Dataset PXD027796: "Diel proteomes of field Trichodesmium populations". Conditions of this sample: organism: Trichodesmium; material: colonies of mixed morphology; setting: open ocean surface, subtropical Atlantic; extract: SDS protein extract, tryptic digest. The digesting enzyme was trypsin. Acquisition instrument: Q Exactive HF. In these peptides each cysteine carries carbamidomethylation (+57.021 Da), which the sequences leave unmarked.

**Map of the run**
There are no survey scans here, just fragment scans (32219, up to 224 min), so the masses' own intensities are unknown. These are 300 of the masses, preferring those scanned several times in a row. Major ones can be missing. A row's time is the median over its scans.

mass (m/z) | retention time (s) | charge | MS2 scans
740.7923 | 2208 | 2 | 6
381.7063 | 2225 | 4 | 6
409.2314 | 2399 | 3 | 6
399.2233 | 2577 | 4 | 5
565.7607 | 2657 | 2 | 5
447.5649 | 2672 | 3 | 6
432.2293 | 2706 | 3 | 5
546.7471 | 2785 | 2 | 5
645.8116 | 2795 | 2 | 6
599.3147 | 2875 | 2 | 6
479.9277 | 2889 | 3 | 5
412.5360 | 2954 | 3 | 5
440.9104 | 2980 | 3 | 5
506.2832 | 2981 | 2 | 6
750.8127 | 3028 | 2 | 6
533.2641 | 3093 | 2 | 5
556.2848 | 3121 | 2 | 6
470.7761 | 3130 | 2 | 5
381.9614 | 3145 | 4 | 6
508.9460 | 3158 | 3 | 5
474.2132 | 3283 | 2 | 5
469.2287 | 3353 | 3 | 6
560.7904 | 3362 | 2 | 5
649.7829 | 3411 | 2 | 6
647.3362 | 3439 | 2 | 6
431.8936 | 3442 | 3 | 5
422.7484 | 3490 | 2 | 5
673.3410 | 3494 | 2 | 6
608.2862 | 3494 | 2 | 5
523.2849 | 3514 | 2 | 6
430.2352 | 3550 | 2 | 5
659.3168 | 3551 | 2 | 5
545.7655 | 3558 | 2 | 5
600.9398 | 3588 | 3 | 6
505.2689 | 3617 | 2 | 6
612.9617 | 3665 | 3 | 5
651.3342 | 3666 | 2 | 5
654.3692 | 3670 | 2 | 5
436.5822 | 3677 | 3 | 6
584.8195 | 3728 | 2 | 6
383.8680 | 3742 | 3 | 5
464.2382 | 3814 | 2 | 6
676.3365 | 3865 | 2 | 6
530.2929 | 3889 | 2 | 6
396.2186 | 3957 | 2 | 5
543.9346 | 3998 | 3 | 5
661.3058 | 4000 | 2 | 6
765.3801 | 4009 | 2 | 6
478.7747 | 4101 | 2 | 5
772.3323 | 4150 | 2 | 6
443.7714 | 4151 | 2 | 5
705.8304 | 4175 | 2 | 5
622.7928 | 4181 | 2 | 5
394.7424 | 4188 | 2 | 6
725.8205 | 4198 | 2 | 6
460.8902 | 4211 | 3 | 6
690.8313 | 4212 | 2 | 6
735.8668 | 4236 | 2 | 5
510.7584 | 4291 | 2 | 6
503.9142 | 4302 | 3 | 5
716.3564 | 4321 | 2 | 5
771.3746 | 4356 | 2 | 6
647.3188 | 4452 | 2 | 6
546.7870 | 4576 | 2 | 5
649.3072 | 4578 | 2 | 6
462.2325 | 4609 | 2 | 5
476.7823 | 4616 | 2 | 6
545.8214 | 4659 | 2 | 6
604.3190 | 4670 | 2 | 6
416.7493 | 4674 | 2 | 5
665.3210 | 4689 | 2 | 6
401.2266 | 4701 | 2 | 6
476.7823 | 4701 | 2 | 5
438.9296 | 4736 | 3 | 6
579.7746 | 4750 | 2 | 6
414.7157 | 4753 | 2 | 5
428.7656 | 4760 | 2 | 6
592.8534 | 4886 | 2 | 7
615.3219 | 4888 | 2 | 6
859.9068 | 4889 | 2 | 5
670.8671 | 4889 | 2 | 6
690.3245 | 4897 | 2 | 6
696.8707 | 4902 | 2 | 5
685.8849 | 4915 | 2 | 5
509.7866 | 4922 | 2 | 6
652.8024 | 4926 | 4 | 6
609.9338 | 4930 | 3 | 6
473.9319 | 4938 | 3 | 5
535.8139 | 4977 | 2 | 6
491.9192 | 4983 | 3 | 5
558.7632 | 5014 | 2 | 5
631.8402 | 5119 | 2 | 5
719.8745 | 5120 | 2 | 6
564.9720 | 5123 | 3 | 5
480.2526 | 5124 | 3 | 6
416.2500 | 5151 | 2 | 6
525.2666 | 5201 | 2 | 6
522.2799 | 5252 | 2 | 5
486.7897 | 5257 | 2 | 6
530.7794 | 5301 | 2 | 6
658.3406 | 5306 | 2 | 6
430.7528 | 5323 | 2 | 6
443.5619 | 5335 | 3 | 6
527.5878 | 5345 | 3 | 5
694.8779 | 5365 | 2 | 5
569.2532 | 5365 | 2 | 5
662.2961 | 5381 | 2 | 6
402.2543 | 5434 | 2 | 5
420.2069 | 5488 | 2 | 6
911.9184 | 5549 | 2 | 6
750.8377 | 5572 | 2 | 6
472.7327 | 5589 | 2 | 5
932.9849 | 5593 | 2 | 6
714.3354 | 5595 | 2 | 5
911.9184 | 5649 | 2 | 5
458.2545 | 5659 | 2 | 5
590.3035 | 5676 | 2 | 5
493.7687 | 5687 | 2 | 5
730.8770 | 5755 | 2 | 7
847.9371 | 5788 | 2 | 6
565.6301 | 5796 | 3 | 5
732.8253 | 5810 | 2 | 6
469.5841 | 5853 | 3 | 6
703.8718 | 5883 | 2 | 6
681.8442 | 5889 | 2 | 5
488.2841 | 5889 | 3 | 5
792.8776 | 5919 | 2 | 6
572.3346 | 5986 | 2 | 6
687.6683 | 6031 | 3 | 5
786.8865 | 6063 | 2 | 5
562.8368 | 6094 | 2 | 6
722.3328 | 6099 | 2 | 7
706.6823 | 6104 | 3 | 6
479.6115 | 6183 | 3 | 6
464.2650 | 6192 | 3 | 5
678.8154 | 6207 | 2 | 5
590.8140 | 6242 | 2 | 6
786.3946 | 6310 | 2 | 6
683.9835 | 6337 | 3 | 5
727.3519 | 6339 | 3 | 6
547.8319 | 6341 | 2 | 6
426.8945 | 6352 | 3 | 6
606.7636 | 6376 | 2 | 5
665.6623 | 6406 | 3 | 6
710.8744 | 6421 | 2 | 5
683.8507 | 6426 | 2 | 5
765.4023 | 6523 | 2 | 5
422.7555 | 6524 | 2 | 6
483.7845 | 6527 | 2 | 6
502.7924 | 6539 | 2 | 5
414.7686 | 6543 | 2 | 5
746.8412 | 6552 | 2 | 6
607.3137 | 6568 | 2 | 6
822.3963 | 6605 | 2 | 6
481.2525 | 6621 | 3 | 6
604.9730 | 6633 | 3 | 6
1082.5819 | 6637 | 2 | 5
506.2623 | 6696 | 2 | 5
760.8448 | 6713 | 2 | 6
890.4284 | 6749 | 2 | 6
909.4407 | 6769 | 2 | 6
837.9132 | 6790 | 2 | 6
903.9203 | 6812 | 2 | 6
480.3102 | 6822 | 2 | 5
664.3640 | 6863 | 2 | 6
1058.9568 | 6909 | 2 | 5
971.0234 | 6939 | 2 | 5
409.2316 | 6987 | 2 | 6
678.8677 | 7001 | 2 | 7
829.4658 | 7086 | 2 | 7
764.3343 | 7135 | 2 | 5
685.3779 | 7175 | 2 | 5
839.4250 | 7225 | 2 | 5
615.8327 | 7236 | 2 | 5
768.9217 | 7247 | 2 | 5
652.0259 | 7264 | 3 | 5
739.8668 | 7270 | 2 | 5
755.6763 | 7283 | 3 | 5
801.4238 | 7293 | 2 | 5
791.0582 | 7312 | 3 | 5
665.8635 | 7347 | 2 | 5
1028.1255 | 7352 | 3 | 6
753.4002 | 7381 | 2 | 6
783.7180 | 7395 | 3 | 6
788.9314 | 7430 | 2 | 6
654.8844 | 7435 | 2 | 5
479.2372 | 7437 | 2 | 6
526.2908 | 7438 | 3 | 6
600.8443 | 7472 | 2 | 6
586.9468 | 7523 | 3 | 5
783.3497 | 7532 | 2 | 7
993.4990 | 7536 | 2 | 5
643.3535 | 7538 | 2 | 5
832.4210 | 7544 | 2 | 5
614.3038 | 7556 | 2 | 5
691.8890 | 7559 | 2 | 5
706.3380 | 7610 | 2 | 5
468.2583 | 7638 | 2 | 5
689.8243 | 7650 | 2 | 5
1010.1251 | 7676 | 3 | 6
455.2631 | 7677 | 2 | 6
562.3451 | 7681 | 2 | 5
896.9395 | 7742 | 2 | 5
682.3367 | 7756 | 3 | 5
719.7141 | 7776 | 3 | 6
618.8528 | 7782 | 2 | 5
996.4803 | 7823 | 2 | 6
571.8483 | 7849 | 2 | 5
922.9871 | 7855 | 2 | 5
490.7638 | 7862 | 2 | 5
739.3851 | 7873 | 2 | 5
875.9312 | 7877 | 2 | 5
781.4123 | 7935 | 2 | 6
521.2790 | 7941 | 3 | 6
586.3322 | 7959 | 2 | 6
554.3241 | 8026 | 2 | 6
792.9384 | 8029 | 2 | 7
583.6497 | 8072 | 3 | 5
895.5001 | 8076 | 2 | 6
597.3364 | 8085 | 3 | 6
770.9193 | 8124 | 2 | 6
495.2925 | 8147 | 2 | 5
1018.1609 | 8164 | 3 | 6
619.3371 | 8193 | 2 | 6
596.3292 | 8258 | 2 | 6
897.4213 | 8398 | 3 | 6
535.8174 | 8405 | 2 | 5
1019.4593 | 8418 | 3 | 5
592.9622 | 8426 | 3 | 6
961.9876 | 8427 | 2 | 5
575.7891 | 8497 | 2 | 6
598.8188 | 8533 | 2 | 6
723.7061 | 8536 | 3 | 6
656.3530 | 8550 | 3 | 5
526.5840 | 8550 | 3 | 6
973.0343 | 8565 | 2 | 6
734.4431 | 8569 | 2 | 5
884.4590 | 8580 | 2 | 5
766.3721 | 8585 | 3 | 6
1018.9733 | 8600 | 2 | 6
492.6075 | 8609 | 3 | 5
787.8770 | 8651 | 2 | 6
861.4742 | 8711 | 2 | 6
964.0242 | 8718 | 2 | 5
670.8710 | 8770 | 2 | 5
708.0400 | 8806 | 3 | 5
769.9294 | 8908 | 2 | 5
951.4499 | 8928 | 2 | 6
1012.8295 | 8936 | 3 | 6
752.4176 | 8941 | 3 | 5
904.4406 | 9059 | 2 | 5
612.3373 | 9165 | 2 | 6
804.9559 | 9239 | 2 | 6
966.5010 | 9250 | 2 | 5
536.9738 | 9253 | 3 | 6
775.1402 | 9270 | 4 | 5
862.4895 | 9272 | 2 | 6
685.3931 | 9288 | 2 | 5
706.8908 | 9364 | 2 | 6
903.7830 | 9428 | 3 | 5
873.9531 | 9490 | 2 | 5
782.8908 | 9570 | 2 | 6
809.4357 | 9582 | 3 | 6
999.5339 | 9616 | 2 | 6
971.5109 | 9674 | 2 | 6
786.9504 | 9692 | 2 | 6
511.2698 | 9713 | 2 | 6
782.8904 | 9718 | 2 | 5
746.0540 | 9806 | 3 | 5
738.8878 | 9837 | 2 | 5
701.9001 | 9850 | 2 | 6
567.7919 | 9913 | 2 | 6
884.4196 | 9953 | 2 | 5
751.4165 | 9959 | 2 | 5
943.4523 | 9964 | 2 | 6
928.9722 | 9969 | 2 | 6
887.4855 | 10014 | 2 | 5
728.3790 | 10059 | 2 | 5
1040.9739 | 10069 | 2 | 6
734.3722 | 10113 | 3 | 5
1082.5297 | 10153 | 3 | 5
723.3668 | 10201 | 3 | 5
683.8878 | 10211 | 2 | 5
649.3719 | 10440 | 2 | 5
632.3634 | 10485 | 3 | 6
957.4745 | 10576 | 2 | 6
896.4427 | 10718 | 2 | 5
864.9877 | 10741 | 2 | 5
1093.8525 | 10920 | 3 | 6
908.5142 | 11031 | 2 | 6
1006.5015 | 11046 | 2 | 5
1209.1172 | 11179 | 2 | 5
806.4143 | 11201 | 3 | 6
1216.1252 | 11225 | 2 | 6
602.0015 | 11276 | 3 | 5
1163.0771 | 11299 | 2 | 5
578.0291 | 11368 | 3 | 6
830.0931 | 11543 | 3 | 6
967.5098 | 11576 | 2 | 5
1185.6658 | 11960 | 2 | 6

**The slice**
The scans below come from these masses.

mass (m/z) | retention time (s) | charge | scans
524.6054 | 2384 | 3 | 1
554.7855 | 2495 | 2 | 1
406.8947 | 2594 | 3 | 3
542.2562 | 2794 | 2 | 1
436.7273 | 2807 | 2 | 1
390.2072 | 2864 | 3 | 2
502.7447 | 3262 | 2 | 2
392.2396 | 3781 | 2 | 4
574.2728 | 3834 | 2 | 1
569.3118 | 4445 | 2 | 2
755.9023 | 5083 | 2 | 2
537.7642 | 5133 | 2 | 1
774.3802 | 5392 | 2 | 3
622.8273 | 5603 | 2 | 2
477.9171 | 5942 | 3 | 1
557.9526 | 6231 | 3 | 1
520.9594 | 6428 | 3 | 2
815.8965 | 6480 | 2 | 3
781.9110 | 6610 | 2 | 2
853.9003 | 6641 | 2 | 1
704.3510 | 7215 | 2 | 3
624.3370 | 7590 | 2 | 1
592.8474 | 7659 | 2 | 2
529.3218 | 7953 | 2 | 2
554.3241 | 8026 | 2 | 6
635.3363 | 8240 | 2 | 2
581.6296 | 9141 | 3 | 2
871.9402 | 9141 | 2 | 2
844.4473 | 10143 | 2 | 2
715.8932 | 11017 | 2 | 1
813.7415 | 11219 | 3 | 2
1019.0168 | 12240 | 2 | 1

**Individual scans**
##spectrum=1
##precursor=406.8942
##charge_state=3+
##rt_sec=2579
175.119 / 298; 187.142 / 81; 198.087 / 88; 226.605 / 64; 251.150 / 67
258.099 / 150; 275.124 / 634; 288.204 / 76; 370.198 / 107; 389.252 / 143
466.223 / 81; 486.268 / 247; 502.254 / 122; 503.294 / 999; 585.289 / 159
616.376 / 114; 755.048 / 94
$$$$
Sequence: HHLNTINTIR, probability 99%
Peak annotations:
503.29	y4
275.12	b2
175.12	y1
486.27	y4-17
585.29	b5-18
389.25	y3
502.25	b4
616.38	y5
370.20	b3-18
288.20	y2
251.15	internal HL

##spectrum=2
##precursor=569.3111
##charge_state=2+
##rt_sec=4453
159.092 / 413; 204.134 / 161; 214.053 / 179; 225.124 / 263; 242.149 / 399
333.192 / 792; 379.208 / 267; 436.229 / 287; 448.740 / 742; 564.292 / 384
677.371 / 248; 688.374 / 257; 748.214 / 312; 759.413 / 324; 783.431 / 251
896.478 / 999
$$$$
Sequence: LQHANLQWK, probability 99%
Peak annotations:
896.48	y7
333.19	y2
448.74	y7^2
159.09	W immonium
242.15	b2
564.29	b5
759.41	y6
436.23	internal HANL
379.21	b3
225.12	b2-17
688.37	y5
677.37	b6

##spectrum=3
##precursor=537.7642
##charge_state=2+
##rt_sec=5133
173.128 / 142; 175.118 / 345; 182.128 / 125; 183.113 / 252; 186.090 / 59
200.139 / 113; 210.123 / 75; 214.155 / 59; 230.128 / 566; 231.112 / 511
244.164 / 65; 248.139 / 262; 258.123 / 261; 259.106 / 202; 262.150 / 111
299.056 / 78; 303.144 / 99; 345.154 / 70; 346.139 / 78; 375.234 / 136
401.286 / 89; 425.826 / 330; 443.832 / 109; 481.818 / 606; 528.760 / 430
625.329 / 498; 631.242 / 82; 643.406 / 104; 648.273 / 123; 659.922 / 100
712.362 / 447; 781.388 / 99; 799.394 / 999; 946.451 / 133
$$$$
Sequence: QFSSSYLSR, probability 99%
Peak annotations:
799.39	y7
625.33	y5
712.36	y6
528.76	precursor-18^2
175.12	y1
248.14	a2
258.12	b2-18
259.11	b2-17
375.23	y3
262.15	y2
781.39	y7-18
346.14	b3-17
345.15	b3-18

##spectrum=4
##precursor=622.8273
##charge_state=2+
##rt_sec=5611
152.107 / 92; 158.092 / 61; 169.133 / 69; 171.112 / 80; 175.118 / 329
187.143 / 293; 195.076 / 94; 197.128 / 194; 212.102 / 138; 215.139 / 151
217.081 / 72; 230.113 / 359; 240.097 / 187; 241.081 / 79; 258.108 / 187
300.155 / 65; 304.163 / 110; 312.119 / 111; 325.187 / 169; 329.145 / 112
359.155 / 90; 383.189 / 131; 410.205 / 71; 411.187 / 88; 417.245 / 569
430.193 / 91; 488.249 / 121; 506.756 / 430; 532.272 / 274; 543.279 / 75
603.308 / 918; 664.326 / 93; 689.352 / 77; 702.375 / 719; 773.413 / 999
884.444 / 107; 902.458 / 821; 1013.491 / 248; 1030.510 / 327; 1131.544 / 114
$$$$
Sequence: LTQEAVADLER, probability 99%
Peak annotations:
773.41	y7
603.31	y5
902.46	y8
702.38	y6
417.25	y3
506.76	y9-18^2
230.11	internal TQ
175.12	y1
1030.51	y9
187.14	a2
532.27	y4
1013.49	y9-17
197.13	b2-18
258.11	internal QE
240.10	internal QE-18
325.19	b3-18
215.14	b2
212.10	internal TQ-18
329.15	internal QEA
304.16	y2
884.44	y8-18
430.19	internal TQEA
359.16	internal TQE
171.11	internal AV
543.28	b5
300.16	internal EAV
158.09	y1-17

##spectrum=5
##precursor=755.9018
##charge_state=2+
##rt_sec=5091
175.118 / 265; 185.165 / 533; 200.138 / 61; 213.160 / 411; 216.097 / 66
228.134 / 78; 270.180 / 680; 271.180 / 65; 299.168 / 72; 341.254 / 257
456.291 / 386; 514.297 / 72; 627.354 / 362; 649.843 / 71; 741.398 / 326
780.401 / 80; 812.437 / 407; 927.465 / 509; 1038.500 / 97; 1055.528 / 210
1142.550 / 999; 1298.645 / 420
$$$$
Sequence: IVGVSQDANGNPALR, probability 99%
Peak annotations:
1142.55	y11
270.18	b3
185.17	a2
927.47	y9
1298.65	y13
213.16	b2
812.44	y8
456.29	y4
627.35	y6
741.40	y7
175.12	y1
216.10	internal SQ
271.18	y2-17

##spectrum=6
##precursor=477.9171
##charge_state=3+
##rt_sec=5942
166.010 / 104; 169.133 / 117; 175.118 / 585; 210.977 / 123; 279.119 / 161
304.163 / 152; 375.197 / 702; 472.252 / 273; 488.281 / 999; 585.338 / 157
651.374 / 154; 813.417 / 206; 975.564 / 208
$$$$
Sequence: VRSELNNMLAER, probability 99%
Peak annotations:
488.28	y4
375.20	y3
175.12	y1
472.25	b4
813.42	b7
585.34	b5
304.16	y2

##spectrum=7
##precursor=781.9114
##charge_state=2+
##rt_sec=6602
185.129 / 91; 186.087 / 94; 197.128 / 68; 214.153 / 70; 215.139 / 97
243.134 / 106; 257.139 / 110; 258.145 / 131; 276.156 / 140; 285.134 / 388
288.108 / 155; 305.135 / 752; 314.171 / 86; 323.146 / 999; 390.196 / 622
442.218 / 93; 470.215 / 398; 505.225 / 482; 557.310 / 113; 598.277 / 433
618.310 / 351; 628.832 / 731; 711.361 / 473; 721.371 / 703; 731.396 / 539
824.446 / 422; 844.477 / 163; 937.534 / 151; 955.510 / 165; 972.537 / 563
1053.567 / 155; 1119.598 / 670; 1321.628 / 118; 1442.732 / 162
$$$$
Sequence: unknown

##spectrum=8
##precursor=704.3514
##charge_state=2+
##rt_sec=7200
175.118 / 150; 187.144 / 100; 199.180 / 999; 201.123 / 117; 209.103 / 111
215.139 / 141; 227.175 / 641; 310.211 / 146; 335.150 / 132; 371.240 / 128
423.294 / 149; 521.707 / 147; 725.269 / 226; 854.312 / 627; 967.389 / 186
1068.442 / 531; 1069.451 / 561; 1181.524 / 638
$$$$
Sequence: IIITLECTECR, probability 99%
Peak annotations:
199.18	a2
227.18	b2
1181.52	y9
854.31	y6
1069.45	y8 13C
1068.44	y8
725.27	y5
967.39	y7
175.12	y1
423.29	b4-18
215.14	internal IT
335.15	y2
187.14	internal IT-28

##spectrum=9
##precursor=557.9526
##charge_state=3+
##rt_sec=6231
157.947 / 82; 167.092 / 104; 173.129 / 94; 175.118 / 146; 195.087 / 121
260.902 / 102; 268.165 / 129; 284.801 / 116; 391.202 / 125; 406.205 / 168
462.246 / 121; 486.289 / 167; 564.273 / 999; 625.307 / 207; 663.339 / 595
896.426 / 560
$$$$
Sequence: GHPVAYVGDIVGTGSSR, probability 99%
Peak annotations:
564.27	y6
663.34	y7
896.43	b9
625.31	b6
406.21	y4
175.12	y1
268.17	internal PVA
391.20	b4
462.25	b5
195.09	b2
167.09	a2

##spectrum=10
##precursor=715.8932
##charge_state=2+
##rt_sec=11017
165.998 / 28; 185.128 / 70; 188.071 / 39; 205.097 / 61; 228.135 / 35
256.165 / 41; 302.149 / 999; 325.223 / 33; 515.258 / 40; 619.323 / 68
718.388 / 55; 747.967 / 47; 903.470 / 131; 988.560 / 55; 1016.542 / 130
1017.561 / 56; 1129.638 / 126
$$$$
Sequence: HEPVGVVGQIIPW, probability 99%
Peak annotations:
302.15	y2
903.47	b9
1016.54	b10
1129.64	b11
619.32	b6
205.10	y1
988.56	a10
718.39	b7
256.17	internal VGV

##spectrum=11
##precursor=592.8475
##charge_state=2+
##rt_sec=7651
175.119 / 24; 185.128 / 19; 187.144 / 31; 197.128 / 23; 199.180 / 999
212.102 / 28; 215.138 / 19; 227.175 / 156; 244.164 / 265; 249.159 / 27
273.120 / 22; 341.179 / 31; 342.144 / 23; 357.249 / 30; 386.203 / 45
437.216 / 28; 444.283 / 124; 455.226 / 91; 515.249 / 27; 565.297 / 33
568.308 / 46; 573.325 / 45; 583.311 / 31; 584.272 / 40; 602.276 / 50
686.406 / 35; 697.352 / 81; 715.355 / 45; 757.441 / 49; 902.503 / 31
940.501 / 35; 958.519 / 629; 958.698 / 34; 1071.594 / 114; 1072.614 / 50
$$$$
Sequence: IIGGSALESLPK, probability 99%
Peak annotations:
199.18	a2
958.52	y10
244.16	y2
227.18	b2
444.28	y4
1071.59	y11
757.44	y7
573.33	y5
940.50	y10-18
686.41	y6
357.25	y3
273.12	internal GGSA
185.13	internal AL

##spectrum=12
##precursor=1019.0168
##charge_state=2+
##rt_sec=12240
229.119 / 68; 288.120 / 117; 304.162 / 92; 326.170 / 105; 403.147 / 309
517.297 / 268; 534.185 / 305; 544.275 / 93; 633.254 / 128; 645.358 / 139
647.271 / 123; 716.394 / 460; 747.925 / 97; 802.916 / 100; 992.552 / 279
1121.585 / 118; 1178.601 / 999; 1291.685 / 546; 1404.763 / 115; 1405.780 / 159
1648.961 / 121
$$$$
Sequence: VDTDAMLIGEYIAQQLEK, probability 90%
Peak annotations:
1178.60	y10
1291.69	y11
716.39	y6
403.15	internal DTDA
992.55	y8
517.30	y4
645.36	y5
633.25	b6
1121.59	y9
288.12	internal TDA
1404.76	y12

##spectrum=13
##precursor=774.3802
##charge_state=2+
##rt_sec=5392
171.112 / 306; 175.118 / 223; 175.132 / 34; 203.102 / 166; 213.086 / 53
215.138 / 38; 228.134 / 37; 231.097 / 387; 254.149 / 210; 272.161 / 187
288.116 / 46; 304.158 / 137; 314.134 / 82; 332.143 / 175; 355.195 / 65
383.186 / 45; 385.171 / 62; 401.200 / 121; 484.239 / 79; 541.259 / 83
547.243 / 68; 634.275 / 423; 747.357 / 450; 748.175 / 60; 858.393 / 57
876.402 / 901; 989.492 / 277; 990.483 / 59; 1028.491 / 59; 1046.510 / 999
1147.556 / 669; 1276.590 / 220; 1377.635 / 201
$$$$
Sequence: no confident match

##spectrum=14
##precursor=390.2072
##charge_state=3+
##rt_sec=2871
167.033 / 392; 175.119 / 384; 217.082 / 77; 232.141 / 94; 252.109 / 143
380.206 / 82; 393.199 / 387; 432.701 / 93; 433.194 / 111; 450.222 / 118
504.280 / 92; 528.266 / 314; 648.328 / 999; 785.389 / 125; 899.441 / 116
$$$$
Sequence: IGVNHGSLSER, probability 99%
Peak annotations:
648.33	y6
393.20	y7^2
175.12	y1
528.27	y10^2
252.11	internal NH
785.39	y7
450.22	y8^2
899.44	y8
504.28	y4
217.08	internal SE

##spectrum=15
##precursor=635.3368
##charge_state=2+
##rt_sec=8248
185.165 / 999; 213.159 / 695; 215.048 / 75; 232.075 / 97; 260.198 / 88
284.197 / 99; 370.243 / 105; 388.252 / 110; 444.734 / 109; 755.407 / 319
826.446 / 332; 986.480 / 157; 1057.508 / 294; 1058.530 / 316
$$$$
Sequence: VLACAGYFQLK, probability 99%
Peak annotations:
185.17	a2
213.16	b2
826.45	y7
755.41	y6
1057.51	y9
986.48	y8
388.25	y3
370.24	y3-18
284.20	b3
232.08	internal AC
260.20	y2

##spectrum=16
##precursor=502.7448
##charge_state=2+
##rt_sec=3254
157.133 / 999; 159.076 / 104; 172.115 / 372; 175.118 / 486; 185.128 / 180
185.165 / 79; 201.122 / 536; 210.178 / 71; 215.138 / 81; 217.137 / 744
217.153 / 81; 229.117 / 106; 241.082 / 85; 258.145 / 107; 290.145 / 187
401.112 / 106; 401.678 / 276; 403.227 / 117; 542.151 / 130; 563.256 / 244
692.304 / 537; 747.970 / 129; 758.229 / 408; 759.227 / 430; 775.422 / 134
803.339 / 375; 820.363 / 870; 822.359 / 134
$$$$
Sequence: ALQECIDR, probability 99%
Peak annotations:
157.13	a2
820.36	y6
692.30	y5
201.12	internal ID-28
175.12	y1
803.34	y6-17
401.68	y6-18^2
563.26	y4
290.15	y2
185.13	b2
403.23	y3
229.12	internal ID

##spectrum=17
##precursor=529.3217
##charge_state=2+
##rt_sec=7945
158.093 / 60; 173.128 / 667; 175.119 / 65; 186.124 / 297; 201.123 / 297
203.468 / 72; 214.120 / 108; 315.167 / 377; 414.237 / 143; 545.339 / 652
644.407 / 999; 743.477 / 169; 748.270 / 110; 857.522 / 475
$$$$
Sequence: SLNVVTLVGR, probability 99%
Peak annotations:
644.41	y6
173.13	a2
545.34	y5
857.52	y8
315.17	b3
201.12	b2
186.12	internal NV-28
743.48	y7
414.24	b4
214.12	internal NV
175.12	y1
158.09	y1-17

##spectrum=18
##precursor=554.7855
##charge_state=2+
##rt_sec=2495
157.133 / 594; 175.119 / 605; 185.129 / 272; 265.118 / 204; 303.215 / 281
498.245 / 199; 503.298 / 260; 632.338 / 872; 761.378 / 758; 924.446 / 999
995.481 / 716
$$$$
Sequence: LAYEEAEKR, probability 99%
Peak annotations:
924.45	y7
632.34	y5
761.38	y6
995.48	y8
175.12	y1
157.13	a2
303.22	y2
185.13	b2
503.30	y4
498.25	y8^2

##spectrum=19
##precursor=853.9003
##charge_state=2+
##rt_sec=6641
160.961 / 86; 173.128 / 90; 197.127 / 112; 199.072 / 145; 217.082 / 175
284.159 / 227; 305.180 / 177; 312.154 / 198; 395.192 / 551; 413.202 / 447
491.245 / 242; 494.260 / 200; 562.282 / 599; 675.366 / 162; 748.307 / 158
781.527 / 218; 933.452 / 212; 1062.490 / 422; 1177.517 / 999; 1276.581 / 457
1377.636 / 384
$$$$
Sequence: ESITVDEEEIKAESQ, probability 95% / ESITVDEEEIAKESQ, probability 5%
The order of two neighbouring residues is in doubt.
Peak annotations, assuming the first:
1177.52	y10
562.28	y5
1276.58	y11
413.20	b4-18
1062.49	y9
1377.64	y12
933.45	y8
312.15	b3-18
217.08	b2
675.37	y6
199.07	b2-18

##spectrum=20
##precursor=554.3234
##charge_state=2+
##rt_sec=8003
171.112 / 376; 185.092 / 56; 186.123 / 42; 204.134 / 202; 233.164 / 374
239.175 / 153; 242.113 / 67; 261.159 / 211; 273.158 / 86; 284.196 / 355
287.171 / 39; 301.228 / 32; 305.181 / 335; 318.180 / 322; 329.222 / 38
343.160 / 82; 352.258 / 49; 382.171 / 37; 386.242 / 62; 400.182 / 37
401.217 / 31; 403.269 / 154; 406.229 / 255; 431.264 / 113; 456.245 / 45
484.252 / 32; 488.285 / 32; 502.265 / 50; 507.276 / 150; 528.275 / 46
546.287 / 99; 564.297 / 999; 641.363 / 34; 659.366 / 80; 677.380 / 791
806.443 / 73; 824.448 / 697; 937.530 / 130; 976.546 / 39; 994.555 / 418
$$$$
Sequence: no confident match

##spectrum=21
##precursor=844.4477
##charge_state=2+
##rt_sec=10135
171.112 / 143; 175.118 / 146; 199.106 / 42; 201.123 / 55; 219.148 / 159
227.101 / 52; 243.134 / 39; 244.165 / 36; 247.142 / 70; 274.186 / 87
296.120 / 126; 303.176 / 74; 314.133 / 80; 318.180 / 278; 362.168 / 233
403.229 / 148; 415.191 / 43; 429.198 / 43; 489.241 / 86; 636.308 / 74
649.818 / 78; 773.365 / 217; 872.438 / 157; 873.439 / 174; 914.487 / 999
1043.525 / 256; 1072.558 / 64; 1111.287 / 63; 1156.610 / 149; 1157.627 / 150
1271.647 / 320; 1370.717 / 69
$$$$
Sequence: no reliable match

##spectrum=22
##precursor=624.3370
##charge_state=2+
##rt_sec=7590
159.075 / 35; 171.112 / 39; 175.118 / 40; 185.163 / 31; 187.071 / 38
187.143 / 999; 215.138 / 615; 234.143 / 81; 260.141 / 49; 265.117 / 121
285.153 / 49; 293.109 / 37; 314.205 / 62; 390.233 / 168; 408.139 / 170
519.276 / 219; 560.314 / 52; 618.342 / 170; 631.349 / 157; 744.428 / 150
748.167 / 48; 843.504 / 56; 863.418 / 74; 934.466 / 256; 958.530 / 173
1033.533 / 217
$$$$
Sequence: TLVANMVEGVSK, probability 99%
Peak annotations:
187.14	a2
215.14	b2
934.47	y9
519.28	y5
1033.53	y10
618.34	y6
390.23	y4
234.14	y2
863.42	y8
314.21	b3
285.15	internal VAN
171.11	internal VA
187.07	internal EG
159.08	internal EG-28

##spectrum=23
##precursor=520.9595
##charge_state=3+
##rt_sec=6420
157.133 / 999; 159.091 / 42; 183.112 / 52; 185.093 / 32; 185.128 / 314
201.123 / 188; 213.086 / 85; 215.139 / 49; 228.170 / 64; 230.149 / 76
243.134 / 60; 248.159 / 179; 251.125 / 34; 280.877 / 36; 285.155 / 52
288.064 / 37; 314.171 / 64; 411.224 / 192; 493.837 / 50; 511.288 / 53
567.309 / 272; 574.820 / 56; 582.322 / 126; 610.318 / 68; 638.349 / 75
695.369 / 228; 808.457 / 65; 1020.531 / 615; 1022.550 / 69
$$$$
Sequence: ALEVKPDLGAGVYTK, probability 99%
Peak annotations:
157.13	a2
1020.53	y10
185.13	b2
567.31	y5
695.37	y7
411.22	y3
248.16	y2
213.09	internal PD
230.15	y2-18
638.35	y6
808.46	y8
314.17	b3
228.17	internal VK
243.13	internal LE
574.82	y11^2
285.16	internal GAGV
215.14	internal LE-28
185.09	internal PD-28

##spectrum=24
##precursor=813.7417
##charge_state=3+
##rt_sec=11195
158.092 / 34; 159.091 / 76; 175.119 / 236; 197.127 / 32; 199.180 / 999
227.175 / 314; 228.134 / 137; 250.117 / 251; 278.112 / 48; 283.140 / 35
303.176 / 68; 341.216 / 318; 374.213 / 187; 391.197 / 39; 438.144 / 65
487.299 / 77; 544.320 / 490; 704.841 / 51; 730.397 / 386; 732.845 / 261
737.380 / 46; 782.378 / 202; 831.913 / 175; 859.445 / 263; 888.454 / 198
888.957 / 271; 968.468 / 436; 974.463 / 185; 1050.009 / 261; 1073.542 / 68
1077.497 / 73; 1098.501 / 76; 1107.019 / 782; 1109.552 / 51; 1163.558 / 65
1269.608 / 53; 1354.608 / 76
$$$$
Sequence: unassigned

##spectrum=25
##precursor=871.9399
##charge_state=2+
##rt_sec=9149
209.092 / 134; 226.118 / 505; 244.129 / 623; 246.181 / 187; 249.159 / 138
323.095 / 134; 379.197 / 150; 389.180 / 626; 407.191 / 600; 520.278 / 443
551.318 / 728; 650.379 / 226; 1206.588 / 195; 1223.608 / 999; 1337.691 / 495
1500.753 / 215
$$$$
Sequence: DKYISGWQDVGTFVK, probability 90%
Peak annotations:
1223.61	y11
551.32	y5
389.18	b3-18
244.13	b2
407.19	b3
226.12	b2-18
520.28	b4
246.18	y2
379.20	a3

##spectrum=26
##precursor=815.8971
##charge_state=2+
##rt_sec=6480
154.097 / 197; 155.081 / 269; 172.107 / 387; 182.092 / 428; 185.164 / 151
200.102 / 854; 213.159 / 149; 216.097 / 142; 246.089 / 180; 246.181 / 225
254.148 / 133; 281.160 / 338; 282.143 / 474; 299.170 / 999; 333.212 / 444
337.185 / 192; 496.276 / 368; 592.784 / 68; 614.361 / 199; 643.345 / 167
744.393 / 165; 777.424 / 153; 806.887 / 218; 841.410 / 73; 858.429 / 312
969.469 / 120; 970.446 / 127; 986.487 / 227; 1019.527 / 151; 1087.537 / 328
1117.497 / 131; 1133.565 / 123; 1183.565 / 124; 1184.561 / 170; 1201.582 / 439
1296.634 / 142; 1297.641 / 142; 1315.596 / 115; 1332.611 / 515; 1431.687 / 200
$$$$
Sequence: QAVMNTQNTFYSVK, probability 99%
Peak annotations:
299.17	b3
200.10	b2
1332.61	y11
282.14	b3-17
333.21	y3
1201.58	y10
182.09	b2-18
172.11	a2
496.28	y4
281.16	b3-18
1087.54	y9
858.43	y7
986.49	y8
246.18	y2
806.89	precursor-18^2
1431.69	y12
246.09	internal MN
1184.56	y10-17
643.35	y5
744.39	y6
216.10	internal NT
1117.50	b10-18
970.45	b9-18
1183.57	y10-18
969.47	y8-17
1315.60	y11-17
841.41	y7-17
592.78	y10-17^2

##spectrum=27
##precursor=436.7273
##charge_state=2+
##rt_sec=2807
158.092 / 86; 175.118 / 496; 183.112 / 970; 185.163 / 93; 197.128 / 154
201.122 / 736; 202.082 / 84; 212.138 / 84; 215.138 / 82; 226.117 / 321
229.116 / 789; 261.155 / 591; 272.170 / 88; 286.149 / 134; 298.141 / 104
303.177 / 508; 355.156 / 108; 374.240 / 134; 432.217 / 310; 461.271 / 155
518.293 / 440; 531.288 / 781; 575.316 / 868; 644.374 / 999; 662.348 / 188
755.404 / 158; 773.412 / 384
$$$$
Sequence: (pyro)-QVSGGSLNK, probability 99%
Peak annotations:
183.11	a2
575.32	y6
261.16	y2
518.29	y5
662.35	y7
461.27	y4
374.24	y3
355.16	b4
298.14	b3
202.08	internal SGG

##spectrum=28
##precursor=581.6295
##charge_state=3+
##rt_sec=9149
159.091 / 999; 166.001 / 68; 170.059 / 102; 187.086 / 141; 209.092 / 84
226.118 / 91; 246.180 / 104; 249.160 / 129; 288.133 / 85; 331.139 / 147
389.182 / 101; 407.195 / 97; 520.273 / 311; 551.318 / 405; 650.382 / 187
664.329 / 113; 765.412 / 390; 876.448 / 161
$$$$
The same neutral mass as scan 25, in a different charge state and at about the same time. The peaks in common include that scan's b3, b4, y2 and y5.
Sequence: DKYISGWQDVGTFVK, probability 99%
Peak annotations:
159.09	W immonium
551.32	y5
765.41	y7
520.27	b4
650.38	y6
876.45	y8-17
331.14	internal SGW
664.33	b6
246.18	y2
389.18	b3-18
407.20	b3
226.12	b2-18

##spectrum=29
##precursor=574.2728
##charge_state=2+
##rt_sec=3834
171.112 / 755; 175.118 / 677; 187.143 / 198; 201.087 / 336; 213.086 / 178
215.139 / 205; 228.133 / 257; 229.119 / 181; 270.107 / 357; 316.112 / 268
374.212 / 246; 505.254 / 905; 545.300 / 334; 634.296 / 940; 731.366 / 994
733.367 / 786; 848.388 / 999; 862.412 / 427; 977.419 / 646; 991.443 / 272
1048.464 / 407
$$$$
Sequence: VAEDVEMAAGR, probability 99%
Peak annotations:
848.39	y8
634.30	y6
505.25	y5
733.37	y7
171.11	b2
175.12	y1
1048.46	y10
201.09	internal AE
316.11	internal AED
374.21	y4
229.12	internal VE

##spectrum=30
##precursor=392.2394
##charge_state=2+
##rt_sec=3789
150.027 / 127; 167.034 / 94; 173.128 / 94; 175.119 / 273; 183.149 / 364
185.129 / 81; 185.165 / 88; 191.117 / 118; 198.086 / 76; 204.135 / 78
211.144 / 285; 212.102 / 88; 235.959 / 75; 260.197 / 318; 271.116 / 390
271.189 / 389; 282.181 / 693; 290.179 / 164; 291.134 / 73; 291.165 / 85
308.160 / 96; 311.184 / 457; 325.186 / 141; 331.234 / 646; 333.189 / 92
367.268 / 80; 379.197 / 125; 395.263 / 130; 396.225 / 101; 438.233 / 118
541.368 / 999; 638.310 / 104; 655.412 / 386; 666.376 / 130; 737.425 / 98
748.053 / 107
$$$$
Sequence: unassigned

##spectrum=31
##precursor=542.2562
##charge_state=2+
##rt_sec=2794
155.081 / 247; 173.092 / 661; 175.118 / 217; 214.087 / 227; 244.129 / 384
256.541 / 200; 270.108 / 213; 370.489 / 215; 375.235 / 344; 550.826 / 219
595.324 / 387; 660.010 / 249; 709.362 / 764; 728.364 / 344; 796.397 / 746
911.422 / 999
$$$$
Sequence: ATDSNGYSIR, probability 99%
Peak annotations:
911.42	y8
709.36	y6
796.40	y7
173.09	b2
595.32	y5
375.24	y3
155.08	b2-18
175.12	y1
270.11	b3-18

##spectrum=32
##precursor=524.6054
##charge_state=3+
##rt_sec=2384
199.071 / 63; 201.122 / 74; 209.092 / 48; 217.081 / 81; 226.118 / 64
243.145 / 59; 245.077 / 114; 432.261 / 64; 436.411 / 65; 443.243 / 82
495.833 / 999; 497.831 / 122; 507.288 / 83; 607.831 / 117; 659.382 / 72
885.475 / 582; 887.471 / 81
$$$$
Sequence: EDLSNKPENIREK, probability 99%
Peak annotations:
885.48	y7
607.83	y10^2
245.08	b2
507.29	y8^2
443.24	y7^2
217.08	a2
201.12	internal LS
659.38	y5
432.26	y3
243.15	internal NK

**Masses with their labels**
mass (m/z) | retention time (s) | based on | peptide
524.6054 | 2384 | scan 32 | EDLSNKPENIREK
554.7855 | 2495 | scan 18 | LAYEEAEKR
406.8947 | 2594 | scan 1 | HHLNTINTIR
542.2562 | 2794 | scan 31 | ATDSNGYSIR
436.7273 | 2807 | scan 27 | (pyro)-QVSGGSLNK
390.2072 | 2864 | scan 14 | IGVNHGSLSER
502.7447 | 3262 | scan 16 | ALQECIDR
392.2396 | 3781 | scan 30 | not assigned
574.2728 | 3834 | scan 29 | VAEDVEMAAGR
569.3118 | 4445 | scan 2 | LQHANLQWK
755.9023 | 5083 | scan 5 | IVGVSQDANGNPALR
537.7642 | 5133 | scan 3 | QFSSSYLSR
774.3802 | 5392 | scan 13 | not assigned
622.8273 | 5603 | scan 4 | LTQEAVADLER
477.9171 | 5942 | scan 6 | VRSELNNMLAER
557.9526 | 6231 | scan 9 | GHPVAYVGDIVGTGSSR
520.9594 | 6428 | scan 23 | ALEVKPDLGAGVYTK
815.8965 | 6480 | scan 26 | QAVMNTQNTFYSVK
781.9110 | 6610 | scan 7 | not assigned
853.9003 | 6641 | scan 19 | ESITVDEEEIKAESQ
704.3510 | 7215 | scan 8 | IIITLECTECR
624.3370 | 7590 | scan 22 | TLVANMVEGVSK
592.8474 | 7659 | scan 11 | IIGGSALESLPK
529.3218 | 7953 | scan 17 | SLNVVTLVGR
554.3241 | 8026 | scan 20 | not assigned
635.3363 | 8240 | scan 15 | VLACAGYFQLK
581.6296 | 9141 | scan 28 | DKYISGWQDVGTFVK
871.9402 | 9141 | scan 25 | DKYISGWQDVGTFVK
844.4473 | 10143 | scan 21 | not assigned
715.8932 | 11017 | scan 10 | HEPVGVVGQIIPW
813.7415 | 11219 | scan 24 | not assigned
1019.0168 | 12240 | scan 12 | VDTDAMLIGEYIAQQLEK